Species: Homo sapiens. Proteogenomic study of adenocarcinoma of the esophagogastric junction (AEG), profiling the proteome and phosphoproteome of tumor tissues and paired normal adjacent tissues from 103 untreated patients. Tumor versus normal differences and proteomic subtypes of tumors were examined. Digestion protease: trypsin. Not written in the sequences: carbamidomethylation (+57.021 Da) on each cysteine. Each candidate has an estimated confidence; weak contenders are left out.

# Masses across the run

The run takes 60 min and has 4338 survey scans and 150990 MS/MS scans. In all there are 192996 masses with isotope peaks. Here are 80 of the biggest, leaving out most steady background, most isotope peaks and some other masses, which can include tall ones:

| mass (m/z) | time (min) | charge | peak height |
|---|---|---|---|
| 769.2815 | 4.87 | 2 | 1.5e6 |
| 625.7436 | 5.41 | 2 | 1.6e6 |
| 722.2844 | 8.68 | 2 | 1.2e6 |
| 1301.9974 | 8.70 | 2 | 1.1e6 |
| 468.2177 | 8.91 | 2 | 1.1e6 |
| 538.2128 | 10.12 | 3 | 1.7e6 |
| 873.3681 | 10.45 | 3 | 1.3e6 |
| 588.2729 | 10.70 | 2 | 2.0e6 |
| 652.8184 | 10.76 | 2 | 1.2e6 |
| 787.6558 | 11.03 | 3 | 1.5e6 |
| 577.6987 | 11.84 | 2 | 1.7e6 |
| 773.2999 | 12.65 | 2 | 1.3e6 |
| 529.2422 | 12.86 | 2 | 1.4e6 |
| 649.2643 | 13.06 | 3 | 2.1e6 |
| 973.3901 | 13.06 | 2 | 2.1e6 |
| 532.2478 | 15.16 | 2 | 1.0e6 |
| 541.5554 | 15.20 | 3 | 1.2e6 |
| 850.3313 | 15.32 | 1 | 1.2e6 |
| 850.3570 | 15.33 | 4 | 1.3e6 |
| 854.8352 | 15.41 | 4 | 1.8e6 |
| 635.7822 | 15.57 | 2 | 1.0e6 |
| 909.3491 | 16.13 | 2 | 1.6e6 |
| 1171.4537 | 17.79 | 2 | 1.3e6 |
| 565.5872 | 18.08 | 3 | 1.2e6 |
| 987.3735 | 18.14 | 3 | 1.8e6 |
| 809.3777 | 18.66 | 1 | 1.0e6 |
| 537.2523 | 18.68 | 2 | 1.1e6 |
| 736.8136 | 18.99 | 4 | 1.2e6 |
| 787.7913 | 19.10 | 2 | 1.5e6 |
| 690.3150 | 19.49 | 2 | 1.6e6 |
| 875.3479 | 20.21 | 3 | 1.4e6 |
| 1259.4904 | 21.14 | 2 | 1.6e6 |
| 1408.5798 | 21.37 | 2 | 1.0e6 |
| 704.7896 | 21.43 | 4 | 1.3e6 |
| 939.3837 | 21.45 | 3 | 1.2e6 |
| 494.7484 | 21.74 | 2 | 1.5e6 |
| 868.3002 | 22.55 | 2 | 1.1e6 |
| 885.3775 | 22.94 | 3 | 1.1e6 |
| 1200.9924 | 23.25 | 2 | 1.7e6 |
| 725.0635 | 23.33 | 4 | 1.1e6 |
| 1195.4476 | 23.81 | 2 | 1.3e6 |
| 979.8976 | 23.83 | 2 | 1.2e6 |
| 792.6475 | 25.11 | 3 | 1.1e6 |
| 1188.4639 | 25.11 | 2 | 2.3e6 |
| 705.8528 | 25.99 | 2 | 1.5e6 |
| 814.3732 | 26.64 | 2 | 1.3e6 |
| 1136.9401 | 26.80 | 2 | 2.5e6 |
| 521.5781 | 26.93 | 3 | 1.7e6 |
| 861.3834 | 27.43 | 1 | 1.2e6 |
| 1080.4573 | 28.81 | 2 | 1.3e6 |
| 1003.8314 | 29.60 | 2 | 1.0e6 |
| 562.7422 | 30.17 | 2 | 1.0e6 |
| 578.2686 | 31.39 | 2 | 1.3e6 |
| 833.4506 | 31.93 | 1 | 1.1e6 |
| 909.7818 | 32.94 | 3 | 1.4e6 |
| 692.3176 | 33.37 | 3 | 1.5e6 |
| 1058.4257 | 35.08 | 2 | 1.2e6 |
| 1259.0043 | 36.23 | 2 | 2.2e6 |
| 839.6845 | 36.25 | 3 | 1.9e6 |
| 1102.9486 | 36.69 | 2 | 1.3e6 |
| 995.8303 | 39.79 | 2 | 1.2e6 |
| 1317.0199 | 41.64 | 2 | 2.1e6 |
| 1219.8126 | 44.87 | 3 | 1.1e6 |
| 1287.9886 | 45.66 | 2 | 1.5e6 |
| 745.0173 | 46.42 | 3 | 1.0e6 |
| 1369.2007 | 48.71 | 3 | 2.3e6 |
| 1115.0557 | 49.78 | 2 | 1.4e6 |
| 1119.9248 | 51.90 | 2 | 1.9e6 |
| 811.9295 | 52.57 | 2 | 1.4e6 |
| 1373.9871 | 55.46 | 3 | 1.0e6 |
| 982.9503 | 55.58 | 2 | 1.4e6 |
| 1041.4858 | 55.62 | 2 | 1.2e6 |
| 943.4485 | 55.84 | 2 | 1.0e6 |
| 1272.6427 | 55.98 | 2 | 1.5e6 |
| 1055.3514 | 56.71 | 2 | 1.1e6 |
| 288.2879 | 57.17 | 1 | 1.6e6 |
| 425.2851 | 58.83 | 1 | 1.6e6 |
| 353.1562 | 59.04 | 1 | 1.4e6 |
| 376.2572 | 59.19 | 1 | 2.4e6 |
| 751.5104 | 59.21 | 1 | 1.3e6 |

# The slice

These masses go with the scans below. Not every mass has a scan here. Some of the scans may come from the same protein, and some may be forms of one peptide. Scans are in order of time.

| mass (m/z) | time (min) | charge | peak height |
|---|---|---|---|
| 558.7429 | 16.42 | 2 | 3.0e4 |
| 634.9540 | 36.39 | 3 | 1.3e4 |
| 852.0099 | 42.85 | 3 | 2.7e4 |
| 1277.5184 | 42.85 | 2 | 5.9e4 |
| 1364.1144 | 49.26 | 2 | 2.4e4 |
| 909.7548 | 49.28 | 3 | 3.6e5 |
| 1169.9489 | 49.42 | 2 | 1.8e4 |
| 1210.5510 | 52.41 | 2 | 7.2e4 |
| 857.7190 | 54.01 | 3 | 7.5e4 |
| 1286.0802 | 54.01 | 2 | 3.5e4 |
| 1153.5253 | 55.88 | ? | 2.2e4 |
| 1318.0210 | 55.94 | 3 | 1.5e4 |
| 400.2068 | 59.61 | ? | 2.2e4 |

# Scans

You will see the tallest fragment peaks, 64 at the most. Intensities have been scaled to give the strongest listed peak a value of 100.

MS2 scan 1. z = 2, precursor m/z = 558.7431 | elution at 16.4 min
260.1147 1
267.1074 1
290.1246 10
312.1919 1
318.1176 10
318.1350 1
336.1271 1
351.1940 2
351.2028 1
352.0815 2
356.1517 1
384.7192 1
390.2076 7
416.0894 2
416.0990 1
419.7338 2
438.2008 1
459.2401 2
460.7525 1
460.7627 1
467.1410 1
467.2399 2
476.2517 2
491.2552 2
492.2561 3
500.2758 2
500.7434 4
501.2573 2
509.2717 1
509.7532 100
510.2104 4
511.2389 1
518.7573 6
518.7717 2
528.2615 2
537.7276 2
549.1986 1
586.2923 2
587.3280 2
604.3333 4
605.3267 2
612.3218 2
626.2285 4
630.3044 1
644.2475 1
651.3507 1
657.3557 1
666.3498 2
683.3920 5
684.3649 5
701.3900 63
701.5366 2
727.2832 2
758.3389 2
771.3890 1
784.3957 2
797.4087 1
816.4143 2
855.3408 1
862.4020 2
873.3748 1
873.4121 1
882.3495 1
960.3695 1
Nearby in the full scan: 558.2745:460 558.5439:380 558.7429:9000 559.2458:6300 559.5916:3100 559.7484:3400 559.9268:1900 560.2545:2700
Candidates, best first: {"(-17.03)-QS(+79.97)HPLTQSR": "99%"}
From: Tensin-1 (TNS1, Q9HBL0)
Matched peaks: p-H3PO4(2+) at 509.7532; y_6 at 701.3900; b_3-H3PO4 at 318.1176; y_3 at 390.2076; y_6-NH3 at 684.3649; y_6-H2O at 683.3920; y_5 at 604.3333; b_5 at 626.2285; b_6 at 727.2832; b_5-H3PO4 at 528.2615; y_4 at 491.2552; y_7(2+) at 419.7338; b_3 at 416.0990; b_7 at 855.3408; y_6(2+) at 351.2028; int(PLT) at 312.1919

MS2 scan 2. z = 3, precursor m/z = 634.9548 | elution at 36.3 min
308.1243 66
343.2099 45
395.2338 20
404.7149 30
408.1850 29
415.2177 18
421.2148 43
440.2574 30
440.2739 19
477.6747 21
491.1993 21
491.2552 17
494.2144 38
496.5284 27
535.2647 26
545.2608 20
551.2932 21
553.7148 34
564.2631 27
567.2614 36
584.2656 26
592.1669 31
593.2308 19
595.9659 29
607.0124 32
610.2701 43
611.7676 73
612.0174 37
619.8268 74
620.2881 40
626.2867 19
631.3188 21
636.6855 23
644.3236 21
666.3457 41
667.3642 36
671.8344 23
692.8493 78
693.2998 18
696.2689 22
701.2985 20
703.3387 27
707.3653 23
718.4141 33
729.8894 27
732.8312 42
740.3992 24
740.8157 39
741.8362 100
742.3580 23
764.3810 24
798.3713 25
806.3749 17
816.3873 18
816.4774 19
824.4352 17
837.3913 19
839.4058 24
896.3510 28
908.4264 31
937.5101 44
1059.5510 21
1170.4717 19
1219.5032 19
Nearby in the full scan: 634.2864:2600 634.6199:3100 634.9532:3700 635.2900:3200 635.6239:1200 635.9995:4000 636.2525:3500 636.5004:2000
Candidates, best first: {"SGYIPSGHS(+79.97)LGTPEPAPR": "55%", "SGYIPS(+79.97)GHSLGTPEPAPR": "45%"}
From: Tensin-1 (TNS1, Q9HBL0)
Matched peaks (best match): y_14(2+) at 741.8362; y_14-H3PO4(2+) at 692.8493; b_3 at 308.1243; y_3 at 343.2099; y_9 at 937.5101; b_4 at 421.2148; b_12-H2O(2+) at 610.2701; y_14-H2O(2+) at 732.8312; y_6 at 666.3457; y_17(2+) at 908.4264; y_4 at 440.2574; y_15(2+) at 798.3713; y_5-H2O at 551.2932; y_13-H3PO4(2+) at 644.3236; b_12-H2O at 1219.5032; y_8 at 824.4352

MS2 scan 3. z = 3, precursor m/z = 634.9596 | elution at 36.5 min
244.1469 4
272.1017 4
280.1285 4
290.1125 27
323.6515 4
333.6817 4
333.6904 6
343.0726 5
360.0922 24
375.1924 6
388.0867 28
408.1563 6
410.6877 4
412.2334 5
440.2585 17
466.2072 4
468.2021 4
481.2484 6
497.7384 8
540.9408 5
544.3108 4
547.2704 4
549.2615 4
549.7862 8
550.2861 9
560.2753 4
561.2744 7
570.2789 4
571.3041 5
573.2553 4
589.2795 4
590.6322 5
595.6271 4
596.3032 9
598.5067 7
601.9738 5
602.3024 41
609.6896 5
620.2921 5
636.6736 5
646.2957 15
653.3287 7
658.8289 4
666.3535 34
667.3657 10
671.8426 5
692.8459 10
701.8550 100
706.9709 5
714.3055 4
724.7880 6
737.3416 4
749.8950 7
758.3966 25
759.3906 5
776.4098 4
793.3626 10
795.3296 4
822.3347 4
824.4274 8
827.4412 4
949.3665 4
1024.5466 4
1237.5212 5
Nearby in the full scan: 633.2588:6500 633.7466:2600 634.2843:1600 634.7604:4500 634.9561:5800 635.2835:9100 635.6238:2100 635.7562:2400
Candidates, best first: {"S(+79.97)GYIPSGHSLGTPEPAPR": "85%", "SGY(+79.97)IPSGHSLGTPEPAPR": "5%"}
From: Tensin-1 (TNS1, Q9HBL0)
Matched peaks (best match): y_14(2+) at 701.8550; p-H3PO4(3+) at 602.3024; y_6 at 666.3535; b_3 at 388.0867; b_3-H3PO4 at 290.1125; y_15(2+) at 758.3966; a_3 at 360.0922; y_4 at 440.2585; y_14-H2O(2+) at 692.8459; y_8 at 824.4274; y_13(2+) at 653.3287; b_12 at 1237.5212; y_6(2+) at 333.6817; b_12-H3PO4(2+) at 570.2789; y_10 at 1024.5466

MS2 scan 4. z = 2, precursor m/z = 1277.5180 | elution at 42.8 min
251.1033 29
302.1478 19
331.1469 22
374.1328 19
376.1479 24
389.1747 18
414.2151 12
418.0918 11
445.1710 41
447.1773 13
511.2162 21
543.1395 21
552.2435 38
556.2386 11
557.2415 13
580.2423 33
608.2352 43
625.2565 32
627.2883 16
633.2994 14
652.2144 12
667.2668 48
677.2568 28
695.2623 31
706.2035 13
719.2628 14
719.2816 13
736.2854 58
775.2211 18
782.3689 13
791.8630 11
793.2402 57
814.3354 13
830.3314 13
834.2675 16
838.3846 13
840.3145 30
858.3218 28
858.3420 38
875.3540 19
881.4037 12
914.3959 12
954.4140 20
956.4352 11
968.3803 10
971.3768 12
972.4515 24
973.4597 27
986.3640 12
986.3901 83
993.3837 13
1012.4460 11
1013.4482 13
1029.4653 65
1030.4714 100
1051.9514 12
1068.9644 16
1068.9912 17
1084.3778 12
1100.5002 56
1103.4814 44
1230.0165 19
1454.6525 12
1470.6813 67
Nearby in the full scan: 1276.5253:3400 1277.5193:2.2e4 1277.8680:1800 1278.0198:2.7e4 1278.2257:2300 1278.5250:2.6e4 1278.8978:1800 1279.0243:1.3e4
Candidates, best first: {"SYS(+79.97)PYDYQPCLAGPNQDFHSK": "95%"}
From: Tensin-1 (TNS1, Q9HBL0)
Matched peaks: b_8-H3PO4 at 986.3901; y_13 at 1470.6813; y_9 at 1029.4653; b_6 at 793.2402; y_10 at 1100.5002; int(PYDYQ) at 667.2668; y_19-H3PO4(2+) at 1103.4814; b_5-H3PO4 at 580.2423; b_6-H3PO4 at 695.2623; b_2 at 251.1033; b_7-H3PO4 at 858.3218; y_8+i at 973.4597; y_8 at 972.4515; int(PYD) at 376.1479; b_6-H2O at 775.2211; y_18(2+) at 1068.9644; y_5 at 633.2994; y_9-NH3+i at 1013.4482; y_15(2+) at 881.4037; b_8 at 1084.3778; y_9-NH3 at 1012.4460

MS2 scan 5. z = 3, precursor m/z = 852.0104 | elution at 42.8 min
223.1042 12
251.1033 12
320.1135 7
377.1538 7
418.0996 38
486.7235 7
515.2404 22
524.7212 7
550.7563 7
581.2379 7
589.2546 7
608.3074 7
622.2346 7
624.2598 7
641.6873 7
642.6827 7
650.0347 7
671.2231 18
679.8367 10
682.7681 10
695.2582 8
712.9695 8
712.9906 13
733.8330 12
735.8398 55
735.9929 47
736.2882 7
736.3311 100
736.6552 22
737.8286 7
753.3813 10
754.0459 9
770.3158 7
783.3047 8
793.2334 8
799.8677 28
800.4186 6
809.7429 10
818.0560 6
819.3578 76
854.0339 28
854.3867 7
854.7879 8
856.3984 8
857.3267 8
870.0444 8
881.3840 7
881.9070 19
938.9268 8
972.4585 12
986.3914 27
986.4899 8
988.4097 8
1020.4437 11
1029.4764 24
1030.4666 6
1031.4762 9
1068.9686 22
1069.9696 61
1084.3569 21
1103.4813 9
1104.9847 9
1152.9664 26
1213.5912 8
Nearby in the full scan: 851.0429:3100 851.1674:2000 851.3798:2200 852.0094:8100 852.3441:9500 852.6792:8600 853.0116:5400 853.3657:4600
Same neutral mass as scan 4, in a different charge state and at about the same time. The peaks in common include scan 4's b_2, b_6, b_8, y_8, y_9 and y_18(2+).
Candidates, best first: {"SYS(+79.97)PYDYQPCLAGPNQDFHSK": "90%", "S(+79.97)YSPYDYQPCLAGPNQDFHSK": "10%"}
From: Tensin-1 (TNS1, Q9HBL0)
Matched peaks (best match): p-H3PO4(3+) at 819.3578; y_13(2+) at 735.8398; b_3 at 418.0996; y_14(2+) at 799.8677; b_8-H3PO4 at 986.3914; y_9 at 1029.4764; y_18(2+) at 1068.9686; y_9(2+) at 515.2404; b_8 at 1084.3569; y_8 at 972.4585; b_2 at 251.1033; a_2 at 223.1042; y_17(2+) at 1020.4437; y_19-H3PO4(2+) at 1103.4813; y_16(2+) at 938.9268; b_6-H3PO4 at 695.2582; b_6 at 793.2334; y_11 at 1213.5912; y_10(2+) at 550.7563; y_8(2+) at 486.7235

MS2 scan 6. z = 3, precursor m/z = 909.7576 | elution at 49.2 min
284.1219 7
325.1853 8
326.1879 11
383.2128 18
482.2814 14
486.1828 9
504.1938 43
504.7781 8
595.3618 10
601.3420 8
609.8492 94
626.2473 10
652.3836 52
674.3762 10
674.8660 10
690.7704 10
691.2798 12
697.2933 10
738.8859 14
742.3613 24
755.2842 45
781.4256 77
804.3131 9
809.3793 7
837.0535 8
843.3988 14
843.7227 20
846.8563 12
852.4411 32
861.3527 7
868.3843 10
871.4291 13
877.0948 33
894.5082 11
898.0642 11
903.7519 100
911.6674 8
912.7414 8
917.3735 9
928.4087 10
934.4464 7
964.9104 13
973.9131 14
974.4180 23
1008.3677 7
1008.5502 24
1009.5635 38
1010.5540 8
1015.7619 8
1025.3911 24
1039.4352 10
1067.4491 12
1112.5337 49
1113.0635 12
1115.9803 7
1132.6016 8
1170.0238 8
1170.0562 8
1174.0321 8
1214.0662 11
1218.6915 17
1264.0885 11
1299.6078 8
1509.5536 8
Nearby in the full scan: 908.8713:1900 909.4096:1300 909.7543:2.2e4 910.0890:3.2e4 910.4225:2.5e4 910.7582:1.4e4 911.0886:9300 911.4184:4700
Candidates, best first: {"EATSDPSRT(+79.97)PEEEPLNLEGLVAHR": "55%", "EATSDPS(+79.97)RTPEEEPLNLEGLVAHR": "45%"}
From: Tensin-1 (TNS1, Q9HBL0)
Matched peaks (best match): p-H2O(3+) at 903.7519; y_11(2+) at 609.8492; y_7 at 781.4256; y_6 at 652.3836; y_19(2+) at 1112.5337; b_13(2+) at 755.2842; b_5 at 504.1938; p-H3PO4(3+) at 877.0948; b_9 at 1025.3911; y_9 at 1008.5502; b_17(2+)+i at 974.4180; y_3 at 383.2128; y_11 at 1218.6915; y_13(2+) at 738.8859; y_4 at 482.2814; b_17(2+) at 973.9131; b_17-H2O(2+) at 964.9104; y_22(2+) at 1264.0885; y_8 at 894.5082; y_5 at 595.3618; y_12(2+) at 674.3762; b_11(2+) at 626.2473; b_12(2+) at 690.7704; b_16-H3PO4(2+) at 868.3843; b_5-H2O at 486.1828; b_16(2+) at 917.3735; int(PLN) at 325.1853; y_20(2+) at 1170.0562; y_11-NH3(2+) at 601.3420; b_13 at 1509.5536; y_23(2+) at 1299.6078; y_9(2+) at 504.7781; y_21(3+) at 809.3793; b_9-NH3 at 1008.3677; b_3-H2O at 284.1219

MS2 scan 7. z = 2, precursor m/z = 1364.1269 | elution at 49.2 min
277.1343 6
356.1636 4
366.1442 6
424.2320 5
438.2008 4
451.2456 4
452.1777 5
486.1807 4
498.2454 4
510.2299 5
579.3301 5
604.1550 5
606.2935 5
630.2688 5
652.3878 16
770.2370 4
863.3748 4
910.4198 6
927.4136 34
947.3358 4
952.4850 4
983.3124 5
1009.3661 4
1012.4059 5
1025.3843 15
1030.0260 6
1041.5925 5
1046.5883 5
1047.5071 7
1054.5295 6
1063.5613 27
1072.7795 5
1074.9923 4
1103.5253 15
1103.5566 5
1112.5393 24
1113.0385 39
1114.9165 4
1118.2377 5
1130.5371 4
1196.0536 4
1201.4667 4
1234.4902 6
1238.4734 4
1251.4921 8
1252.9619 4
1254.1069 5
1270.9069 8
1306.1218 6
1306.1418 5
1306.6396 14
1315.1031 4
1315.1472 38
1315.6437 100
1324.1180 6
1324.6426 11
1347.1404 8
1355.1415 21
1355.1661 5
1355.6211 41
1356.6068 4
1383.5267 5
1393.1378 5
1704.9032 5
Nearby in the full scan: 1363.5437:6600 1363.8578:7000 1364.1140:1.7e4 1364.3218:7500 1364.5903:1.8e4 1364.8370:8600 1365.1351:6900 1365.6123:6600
Candidates, best first: {"EATSDPSRT(+79.97)PEEEPLNLEGLVAHR": "30%", "EATSDPS(+79.97)RTPEEEPLNLEGLVAHR": "30%"}
From: Tensin-1 (TNS1, Q9HBL0), if the peptide is right
Matched peaks (best match): p-H3PO4(2+)+i at 1315.6437; p-NH3(2+) at 1355.6211; y_19(2+)+i at 1113.0385; p-H3PO4(2+) at 1315.1472; b_9-H3PO4 at 927.4136; y_19-H3PO4(2+) at 1063.5613; y_19(2+) at 1112.5393; p-H2O(2+) at 1355.1415; y_6 at 652.3878; y_19-H2O(2+) at 1103.5253; b_9 at 1025.3843; b_11 at 1251.4921; b_5-H2O at 486.1807

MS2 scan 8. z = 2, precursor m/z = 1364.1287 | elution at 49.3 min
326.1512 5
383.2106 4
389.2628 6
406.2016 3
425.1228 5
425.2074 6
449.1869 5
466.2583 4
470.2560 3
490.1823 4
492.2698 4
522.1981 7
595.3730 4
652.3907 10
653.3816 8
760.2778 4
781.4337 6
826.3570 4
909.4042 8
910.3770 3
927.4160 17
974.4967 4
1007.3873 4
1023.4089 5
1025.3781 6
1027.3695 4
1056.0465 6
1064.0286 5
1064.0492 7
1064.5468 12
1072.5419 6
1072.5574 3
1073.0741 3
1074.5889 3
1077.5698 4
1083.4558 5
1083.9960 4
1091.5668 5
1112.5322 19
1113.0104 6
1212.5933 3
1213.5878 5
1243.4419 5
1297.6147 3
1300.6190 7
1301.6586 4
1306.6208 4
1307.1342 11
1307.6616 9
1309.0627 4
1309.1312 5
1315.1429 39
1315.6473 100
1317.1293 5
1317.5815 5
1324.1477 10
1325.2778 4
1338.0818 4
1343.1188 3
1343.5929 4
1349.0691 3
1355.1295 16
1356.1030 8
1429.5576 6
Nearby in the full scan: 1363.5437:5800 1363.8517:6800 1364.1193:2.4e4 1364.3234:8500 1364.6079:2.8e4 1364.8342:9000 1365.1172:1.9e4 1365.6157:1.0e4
Candidates, best first: {"EATSDPSRT(+79.97)PEEEPLNLEGLVAHR": "35%", "EATSDPS(+79.97)RTPEEEPLNLEGLVAHR": "30%", "EATS(+79.97)DPSRTPEEEPLNLEGLVAHR": "20%"}
From: Tensin-1 (TNS1, Q9HBL0)
Matched peaks (best match): p-H3PO4(2+)+i at 1315.6473; p-H3PO4(2+) at 1315.1429; y_19(2+) at 1112.5322; b_9-H3PO4 at 927.4160; p-H2O(2+) at 1355.1295; y_6 at 652.3907; b_9 at 1025.3781; y_7 at 781.4337; y_21(2+) at 1213.5878; y_18(2+) at 1064.0286; y_3 at 383.2106; b_8-H2O at 826.3570; b_9-H2O at 1007.3873; y_5 at 595.3730

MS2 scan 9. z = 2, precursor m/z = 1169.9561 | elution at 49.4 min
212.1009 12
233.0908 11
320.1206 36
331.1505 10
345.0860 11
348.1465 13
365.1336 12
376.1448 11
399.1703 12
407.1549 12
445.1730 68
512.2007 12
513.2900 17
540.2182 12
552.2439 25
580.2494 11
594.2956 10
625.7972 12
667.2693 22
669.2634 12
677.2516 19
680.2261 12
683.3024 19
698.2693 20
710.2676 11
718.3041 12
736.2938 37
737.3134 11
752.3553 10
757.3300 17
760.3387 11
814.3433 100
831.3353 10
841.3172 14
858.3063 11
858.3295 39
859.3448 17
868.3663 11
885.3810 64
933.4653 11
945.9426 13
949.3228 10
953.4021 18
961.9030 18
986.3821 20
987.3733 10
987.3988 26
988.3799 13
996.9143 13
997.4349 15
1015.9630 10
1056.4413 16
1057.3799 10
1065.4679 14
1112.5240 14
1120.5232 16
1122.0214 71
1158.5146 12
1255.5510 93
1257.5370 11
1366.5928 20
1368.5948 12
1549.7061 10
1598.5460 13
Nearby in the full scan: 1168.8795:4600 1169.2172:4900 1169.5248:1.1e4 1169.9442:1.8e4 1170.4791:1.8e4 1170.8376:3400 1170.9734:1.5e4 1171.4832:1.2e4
Relative to scan 4, this peptide measures about 215.12 Da lighter. Moved by the same mass: that scan's y_8 to 757.3300 (y_6 here), y_9 to 814.3433 (y_7 here), y_10 to 885.3810 (y_8 here), y_13 to 1255.5510 (y_11 here).
Candidates, best first: {"S(+79.97)YSPYDYQPCLAGPNQDFH": "70%", "SYS(+79.97)PYDYQPCLAGPNQDFH": "25%"}
From: Tensin-1 (TNS1, Q9HBL0)
Matched peaks (best match): y_7 at 814.3433; y_11 at 1255.5510; y_8 at 885.3810; b_7-H3PO4 at 858.3295; b_3-H3PO4 at 320.1206; int(PYDYQ) at 667.2693; b_8-H3PO4 at 986.3821; y_12-NH3 at 1366.5928; y_12-H2O(2+) at 683.3024; y_6 at 757.3300; int(DYQ) at 407.1549; y_10 at 1158.5146; b_5-H3PO4 at 580.2494; b_2-H3PO4 at 233.0908; y_8-NH3 at 868.3663

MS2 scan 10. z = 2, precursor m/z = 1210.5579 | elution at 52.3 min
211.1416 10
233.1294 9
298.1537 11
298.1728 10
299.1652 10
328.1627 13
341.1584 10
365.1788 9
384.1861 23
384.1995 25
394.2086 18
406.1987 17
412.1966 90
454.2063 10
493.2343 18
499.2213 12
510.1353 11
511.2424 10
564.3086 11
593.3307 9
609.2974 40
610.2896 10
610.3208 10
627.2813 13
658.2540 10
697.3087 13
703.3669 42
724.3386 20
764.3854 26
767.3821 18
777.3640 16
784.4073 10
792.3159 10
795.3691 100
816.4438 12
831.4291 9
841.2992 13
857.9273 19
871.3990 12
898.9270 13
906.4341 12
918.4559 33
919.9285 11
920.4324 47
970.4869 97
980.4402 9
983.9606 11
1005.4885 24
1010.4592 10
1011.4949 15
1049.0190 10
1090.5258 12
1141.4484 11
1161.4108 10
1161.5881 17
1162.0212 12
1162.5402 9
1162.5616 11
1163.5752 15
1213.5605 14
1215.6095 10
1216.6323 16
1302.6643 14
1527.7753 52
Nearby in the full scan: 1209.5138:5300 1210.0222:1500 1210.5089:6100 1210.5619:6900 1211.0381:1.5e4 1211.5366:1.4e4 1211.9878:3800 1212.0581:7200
Candidates, best first: {"S(+79.97)QSVPGAWPGASPLSSQPLSGSSR": "80%", "SQS(+79.97)VPGAWPGASPLSSQPLSGSSR": "10%"}
From: Tensin-1 (TNS1, Q9HBL0)
Matched peaks (best match): b_8-H3PO4 at 795.3691; int(PGAW) at 412.1966; y_16 at 1527.7753; y_7 at 703.3669; b_7-H3PO4 at 609.2974; y_9 at 918.4559; y_16(2+) at 764.3854; y_10 at 1005.4885; b_4-H3PO4 at 384.1861; y_5 at 493.2343; y_4 at 406.1987; p-H3PO4(2+) at 1161.5881; y_13 at 1302.6643; int(WPG) at 341.1584; y_12 at 1215.6095; int(SPL) at 298.1728; y_8 at 831.4291

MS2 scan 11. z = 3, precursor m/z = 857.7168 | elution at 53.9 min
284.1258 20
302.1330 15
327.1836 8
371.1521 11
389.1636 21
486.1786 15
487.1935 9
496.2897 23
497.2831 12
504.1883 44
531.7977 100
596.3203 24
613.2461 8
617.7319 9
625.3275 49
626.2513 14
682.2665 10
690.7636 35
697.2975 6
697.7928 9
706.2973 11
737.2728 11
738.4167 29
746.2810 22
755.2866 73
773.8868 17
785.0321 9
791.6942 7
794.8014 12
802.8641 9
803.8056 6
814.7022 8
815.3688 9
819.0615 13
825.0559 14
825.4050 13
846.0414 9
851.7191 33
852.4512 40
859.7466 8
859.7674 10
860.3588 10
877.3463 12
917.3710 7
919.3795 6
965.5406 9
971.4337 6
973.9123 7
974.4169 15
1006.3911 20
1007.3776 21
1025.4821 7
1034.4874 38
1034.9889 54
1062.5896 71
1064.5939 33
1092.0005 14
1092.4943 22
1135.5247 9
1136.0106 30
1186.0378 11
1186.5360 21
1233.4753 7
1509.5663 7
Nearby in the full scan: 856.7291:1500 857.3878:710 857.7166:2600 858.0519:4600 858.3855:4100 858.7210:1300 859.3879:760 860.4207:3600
Candidates, best first: {"EATSDPSRT(+79.97)PEEEPLNLEGLVAH": "65%", "EATSDPS(+79.97)RTPEEEPLNLEGLVAH": "30%"}
From: Tensin-1 (TNS1, Q9HBL0)
Matched peaks (best match): y_10(2+) at 531.7977; b_13(2+) at 755.2866; y_10 at 1062.5896; y_18(2+)+i at 1034.9889; y_6 at 625.3275; b_5 at 504.1883; y_8 at 852.4512; y_18(2+) at 1034.4874; b_12(2+) at 690.7636; p-H2O(3+) at 851.7191; y_7 at 738.4167; y_11(2+) at 596.3203; y_5 at 496.2897; y_19(2+)+i at 1092.4943; b_13-H2O(2+) at 746.2810; b_9-H2O at 1007.3776; b_4 at 389.1636; y_21(2+)+i at 1186.5360; b_3-H2O at 284.1258; y_14(2+) at 773.8868; b_3 at 302.1330; b_17(2+)+i at 974.4169; b_5-H2O at 486.1786; y_19(2+) at 1092.0005; b_11(2+) at 626.2513; p-H3PO4(3+) at 825.0559; b_14-H2O(2+) at 794.8014; y_21(2+) at 1186.0378; b_4-H2O at 371.1521; b_13-H3PO4(2+) at 706.2973; b_15(2+) at 860.3588; y_20(2+) at 1135.5247; b_11-NH3(2+) at 617.7319; y_9 at 965.5406; y_22(3+) at 814.7022; b_13 at 1509.5663; b_16(2+) at 917.3710; b_11-H2O at 1233.4753; b_17(2+) at 973.9123; y_18-H2O(2+) at 1025.4821; b_14(2+) at 803.8056

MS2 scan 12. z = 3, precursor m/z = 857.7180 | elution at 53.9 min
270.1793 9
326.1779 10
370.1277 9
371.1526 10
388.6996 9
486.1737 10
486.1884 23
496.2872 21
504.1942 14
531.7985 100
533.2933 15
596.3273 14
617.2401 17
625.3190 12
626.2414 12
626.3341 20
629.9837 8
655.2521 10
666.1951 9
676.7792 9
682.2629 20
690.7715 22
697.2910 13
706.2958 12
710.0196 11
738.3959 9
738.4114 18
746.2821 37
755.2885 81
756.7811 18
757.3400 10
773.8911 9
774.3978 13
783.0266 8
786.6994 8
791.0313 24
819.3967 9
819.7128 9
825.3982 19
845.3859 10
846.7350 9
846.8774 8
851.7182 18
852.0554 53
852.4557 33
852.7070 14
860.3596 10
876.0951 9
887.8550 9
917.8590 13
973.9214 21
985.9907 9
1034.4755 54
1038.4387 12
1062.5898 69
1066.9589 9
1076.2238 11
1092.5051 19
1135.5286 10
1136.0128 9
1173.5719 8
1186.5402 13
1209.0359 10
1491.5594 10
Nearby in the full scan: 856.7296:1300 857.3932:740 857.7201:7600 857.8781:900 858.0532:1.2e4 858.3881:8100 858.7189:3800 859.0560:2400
Candidates, best first: {"EATSDPSRT(+79.97)PEEEPLNLEGLVAH": "80%", "EATSDPS(+79.97)RTPEEEPLNLEGLVAH": "20%"}
From: Tensin-1 (TNS1, Q9HBL0)
Matched peaks (best match): y_10(2+) at 531.7985; b_13(2+) at 755.2885; y_10 at 1062.5898; y_18(2+) at 1034.4755; p-NH3(3+) at 852.0554; b_13-H2O(2+) at 746.2821; y_8 at 852.4557; y_21(3+) at 791.0313; b_5-H2O at 486.1884; b_12(2+) at 690.7715; b_17(2+) at 973.9214; y_5 at 496.2872; b_12-NH3(2+) at 682.2629; p-H2O(3+) at 851.7182; y_7 at 738.4114; b_11-H2O(2+) at 617.2401; b_5 at 504.1942; y_11(2+) at 596.3273; y_14(2+)+i at 774.3978; b_11(2+) at 626.2414; y_6 at 625.3190; b_18(2+) at 1038.4387; b_13-H3PO4(2+) at 706.2958; y_3 at 326.1779; b_4-H2O at 371.1526; y_20(2+) at 1135.5286; b_15(2+) at 860.3596; b_13-H2O at 1491.5594; b_19(2+) at 1066.9589; int(GLV) at 270.1793; y_14(2+) at 773.8911

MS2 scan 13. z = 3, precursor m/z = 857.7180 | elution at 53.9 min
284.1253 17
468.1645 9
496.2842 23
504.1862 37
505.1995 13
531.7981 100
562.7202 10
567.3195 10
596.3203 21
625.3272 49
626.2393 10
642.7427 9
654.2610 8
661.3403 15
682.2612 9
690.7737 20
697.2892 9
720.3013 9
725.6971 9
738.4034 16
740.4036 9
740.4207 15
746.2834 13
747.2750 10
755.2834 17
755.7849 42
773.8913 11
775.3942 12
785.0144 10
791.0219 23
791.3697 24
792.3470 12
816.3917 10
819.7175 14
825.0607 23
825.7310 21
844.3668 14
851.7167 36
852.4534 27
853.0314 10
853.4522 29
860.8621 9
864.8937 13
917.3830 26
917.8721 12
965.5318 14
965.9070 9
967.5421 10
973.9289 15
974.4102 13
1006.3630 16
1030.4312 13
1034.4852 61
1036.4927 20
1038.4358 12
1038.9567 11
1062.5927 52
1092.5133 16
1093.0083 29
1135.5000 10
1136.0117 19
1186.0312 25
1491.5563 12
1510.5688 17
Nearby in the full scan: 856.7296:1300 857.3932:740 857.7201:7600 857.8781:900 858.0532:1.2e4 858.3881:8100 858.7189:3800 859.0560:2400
Candidates, best first: {"EATSDPSRT(+79.97)PEEEPLNLEGLVAH": "85%", "EATSDPS(+79.97)RTPEEEPLNLEGLVAH": "10%"}
From: Tensin-1 (TNS1, Q9HBL0)
Matched peaks (best match): y_10(2+) at 531.7981; y_18(2+) at 1034.4852; y_10 at 1062.5927; y_6 at 625.3272; b_5 at 504.1862; p-H2O(3+) at 851.7167; y_8+i at 853.4522; y_8 at 852.4534; b_16(2+) at 917.3830; y_21(2+) at 1186.0312; y_21(3+) at 791.0219; p-H3PO4(3+) at 825.0607; y_5 at 496.2842; y_11(2+) at 596.3203; b_12(2+) at 690.7737; y_20(2+)+i at 1136.0117; b_3-H2O at 284.1253; b_13(2+) at 755.2834; y_7 at 738.4034; b_17(2+) at 973.9289; b_8 at 844.3668; y_9 at 965.5318; b_13-H2O(2+) at 746.2834; b_13-H2O at 1491.5563; b_18(2+) at 1038.4358; y_14(2+) at 773.8913; b_11(2+) at 626.2393; y_20(2+) at 1135.5000; b_12-NH3(2+) at 682.2612

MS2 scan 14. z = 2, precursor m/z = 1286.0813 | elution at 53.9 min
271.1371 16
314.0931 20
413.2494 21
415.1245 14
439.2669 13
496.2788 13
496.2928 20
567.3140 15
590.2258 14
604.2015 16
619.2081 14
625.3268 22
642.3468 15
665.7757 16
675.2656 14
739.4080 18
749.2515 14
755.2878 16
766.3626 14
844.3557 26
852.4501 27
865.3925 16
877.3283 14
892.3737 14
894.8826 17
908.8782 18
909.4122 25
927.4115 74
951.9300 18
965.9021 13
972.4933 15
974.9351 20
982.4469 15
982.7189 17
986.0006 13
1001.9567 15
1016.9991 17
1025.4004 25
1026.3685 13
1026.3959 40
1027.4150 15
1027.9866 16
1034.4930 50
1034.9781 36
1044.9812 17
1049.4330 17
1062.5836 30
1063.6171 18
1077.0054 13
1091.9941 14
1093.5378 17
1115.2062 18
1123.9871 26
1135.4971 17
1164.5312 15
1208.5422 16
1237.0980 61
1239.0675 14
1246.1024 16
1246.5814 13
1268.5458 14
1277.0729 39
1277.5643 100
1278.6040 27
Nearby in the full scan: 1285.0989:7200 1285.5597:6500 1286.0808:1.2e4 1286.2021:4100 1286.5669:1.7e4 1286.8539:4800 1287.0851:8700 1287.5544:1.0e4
Candidates, best first: {"EATSDPSRT(+79.97)PEEEPLNLEGLVAH": "40%", "EATSDPS(+79.97)RTPEEEPLNLEGLVAH": "25%"}
From: Tensin-1 (TNS1, Q9HBL0), if the peptide is right
Matched peaks (best match): p-NH3(2+) at 1277.5643; b_9-H3PO4 at 927.4115; p-H3PO4(2+) at 1237.0980; y_18(2+) at 1034.4930; p-H2O(2+) at 1277.0729; y_10 at 1062.5836; y_8 at 852.4501; b_9 at 1025.4004; y_6 at 625.3268; y_5 at 496.2928; b_16-NH3(2+) at 908.8782; b_22(2+) at 1208.5422; b_13(2+) at 755.2878; int(PLNLE) at 567.3140; b_21-NH3(2+) at 1164.5312; y_19(2+) at 1091.9941; y_4 at 439.2669

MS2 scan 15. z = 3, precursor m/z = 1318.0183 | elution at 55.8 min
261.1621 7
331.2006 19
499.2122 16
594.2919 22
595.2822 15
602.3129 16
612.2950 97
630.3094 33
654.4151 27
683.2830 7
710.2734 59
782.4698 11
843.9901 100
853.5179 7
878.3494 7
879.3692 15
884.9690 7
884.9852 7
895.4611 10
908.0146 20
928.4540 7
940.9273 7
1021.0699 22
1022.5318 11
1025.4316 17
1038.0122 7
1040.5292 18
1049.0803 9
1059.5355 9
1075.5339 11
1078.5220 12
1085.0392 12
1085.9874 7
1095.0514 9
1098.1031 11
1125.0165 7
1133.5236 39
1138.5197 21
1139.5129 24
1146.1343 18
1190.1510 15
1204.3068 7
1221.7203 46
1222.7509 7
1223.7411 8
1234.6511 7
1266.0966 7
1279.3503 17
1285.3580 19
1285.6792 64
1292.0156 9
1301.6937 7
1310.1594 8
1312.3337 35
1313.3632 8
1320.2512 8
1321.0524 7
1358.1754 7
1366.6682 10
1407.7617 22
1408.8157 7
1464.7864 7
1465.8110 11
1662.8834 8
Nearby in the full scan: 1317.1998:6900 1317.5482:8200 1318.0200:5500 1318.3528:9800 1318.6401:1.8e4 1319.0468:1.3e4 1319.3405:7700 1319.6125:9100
Candidates, best first: {"S(+79.97)PASSSLPAFLPTTHSPPGPQQPPASLPGLTAQPLLSPK": "80%"}
From: Tensin-1 (TNS1, Q9HBL0), if the peptide is right
Matched peaks: y_17(2+) at 843.9901; b_7-H3PO4 at 612.2950; b_7 at 710.2734; y_12 at 1221.7203; b_22(2+) at 1133.5236; p-NH3(3+) at 1312.3337; y_6 at 654.4151; b_11+i at 1139.5129; y_28(2+) at 1407.7617; b_11 at 1138.5197; y_18(2+) at 908.0146; y_3 at 331.2006; p-H3PO4(3+) at 1285.3580; y_23(2+) at 1146.1343; b_11-H3PO4 at 1040.5292; b_10 at 1025.4316; b_6-H3PO4 at 499.2122; y_7 at 782.4698; y_21(2+) at 1049.0803; y_8 at 853.5179; b_22-NH3(2+) at 1125.0165; b_25(2+) at 1266.0966; b_9 at 878.3494

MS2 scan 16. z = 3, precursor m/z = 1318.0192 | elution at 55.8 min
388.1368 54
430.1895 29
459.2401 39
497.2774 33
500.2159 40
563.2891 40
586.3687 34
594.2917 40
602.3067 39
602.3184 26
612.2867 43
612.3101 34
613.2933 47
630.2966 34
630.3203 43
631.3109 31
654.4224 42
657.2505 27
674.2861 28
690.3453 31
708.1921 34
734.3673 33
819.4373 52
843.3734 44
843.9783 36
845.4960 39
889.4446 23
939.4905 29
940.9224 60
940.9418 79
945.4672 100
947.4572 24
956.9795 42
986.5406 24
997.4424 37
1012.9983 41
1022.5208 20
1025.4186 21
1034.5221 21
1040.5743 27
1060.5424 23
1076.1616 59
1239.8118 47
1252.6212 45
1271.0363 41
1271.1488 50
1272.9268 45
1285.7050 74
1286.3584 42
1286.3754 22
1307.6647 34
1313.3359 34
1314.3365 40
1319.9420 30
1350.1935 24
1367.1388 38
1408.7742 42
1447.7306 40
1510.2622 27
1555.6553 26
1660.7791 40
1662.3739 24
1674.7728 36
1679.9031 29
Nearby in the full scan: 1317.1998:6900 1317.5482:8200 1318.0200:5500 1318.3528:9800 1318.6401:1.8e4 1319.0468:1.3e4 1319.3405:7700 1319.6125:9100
Candidates, best first: {"SPASSSLPAFLPTTHSPPGPQQPPASLPGLT(+79.97)AQPLLSPK": "45%", "SPASSSLPAFLPTTHS(+79.97)PPGPQQPPASLPGLTAQPLLSPK": "5%"}
From: Tensin-1 (TNS1, Q9HBL0), if the peptide is right
Matched peaks (best match): b_10 at 945.4672; b_7 at 630.3203; y_6 at 654.4224; y_28(2+) at 1447.7306; a_7 at 602.3067; b_7-H2O at 612.3101; b_5 at 430.1895; y_18-NH3(2+) at 939.4905; y_20(2+) at 1060.5424; y_9 at 1034.5221

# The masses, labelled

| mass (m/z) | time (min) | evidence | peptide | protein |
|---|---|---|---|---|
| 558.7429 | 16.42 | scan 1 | (-17.03)-QS(+79.97)HPLTQSR | TNS1 |
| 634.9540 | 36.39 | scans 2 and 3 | S(+79.97)GYIPSGHSLGTPEPAPR (site uncertain) | TNS1 |
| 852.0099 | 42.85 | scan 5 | SYS(+79.97)PYDYQPCLAGPNQDFHSK (site uncertain) | TNS1 |
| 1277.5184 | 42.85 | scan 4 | SYS(+79.97)PYDYQPCLAGPNQDFHSK | TNS1 |
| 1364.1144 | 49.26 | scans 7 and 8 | EATSDPSRT(+79.97)PEEEPLNLEGLVAHR (site uncertain) | TNS1 |
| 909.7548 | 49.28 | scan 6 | EATSDPSRT(+79.97)PEEEPLNLEGLVAHR (site uncertain) | TNS1 |
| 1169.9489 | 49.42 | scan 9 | S(+79.97)YSPYDYQPCLAGPNQDFH (site uncertain) | TNS1 |
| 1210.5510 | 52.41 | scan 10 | S(+79.97)QSVPGAWPGASPLSSQPLSGSSR (site uncertain) | TNS1 |
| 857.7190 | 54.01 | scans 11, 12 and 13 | EATSDPSRT(+79.97)PEEEPLNLEGLVAH (site uncertain) | TNS1 |
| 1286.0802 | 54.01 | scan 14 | EATSDPSRT(+79.97)PEEEPLNLEGLVAH (only a guess) | TNS1, if the peptide is right |
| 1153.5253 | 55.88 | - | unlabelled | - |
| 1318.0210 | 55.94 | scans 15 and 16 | S(+79.97)PASSSLPAFLPTTHSPPGPQQPPASLPGLTAQPLLSPK (uncertain) | TNS1, if the peptide is right |
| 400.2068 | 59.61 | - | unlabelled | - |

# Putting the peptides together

- Scans 1, 2, 3, 4, 5, 6, 8, 9, 10, 11, 12 and 13: 7 peptides of Tensin-1 (TNS1, Q9HBL0). These scans cover residues 856-906, 917-937 and 977-1000 of its 1839 residues. Scans 7, 14, 15 and 16 may belong here too.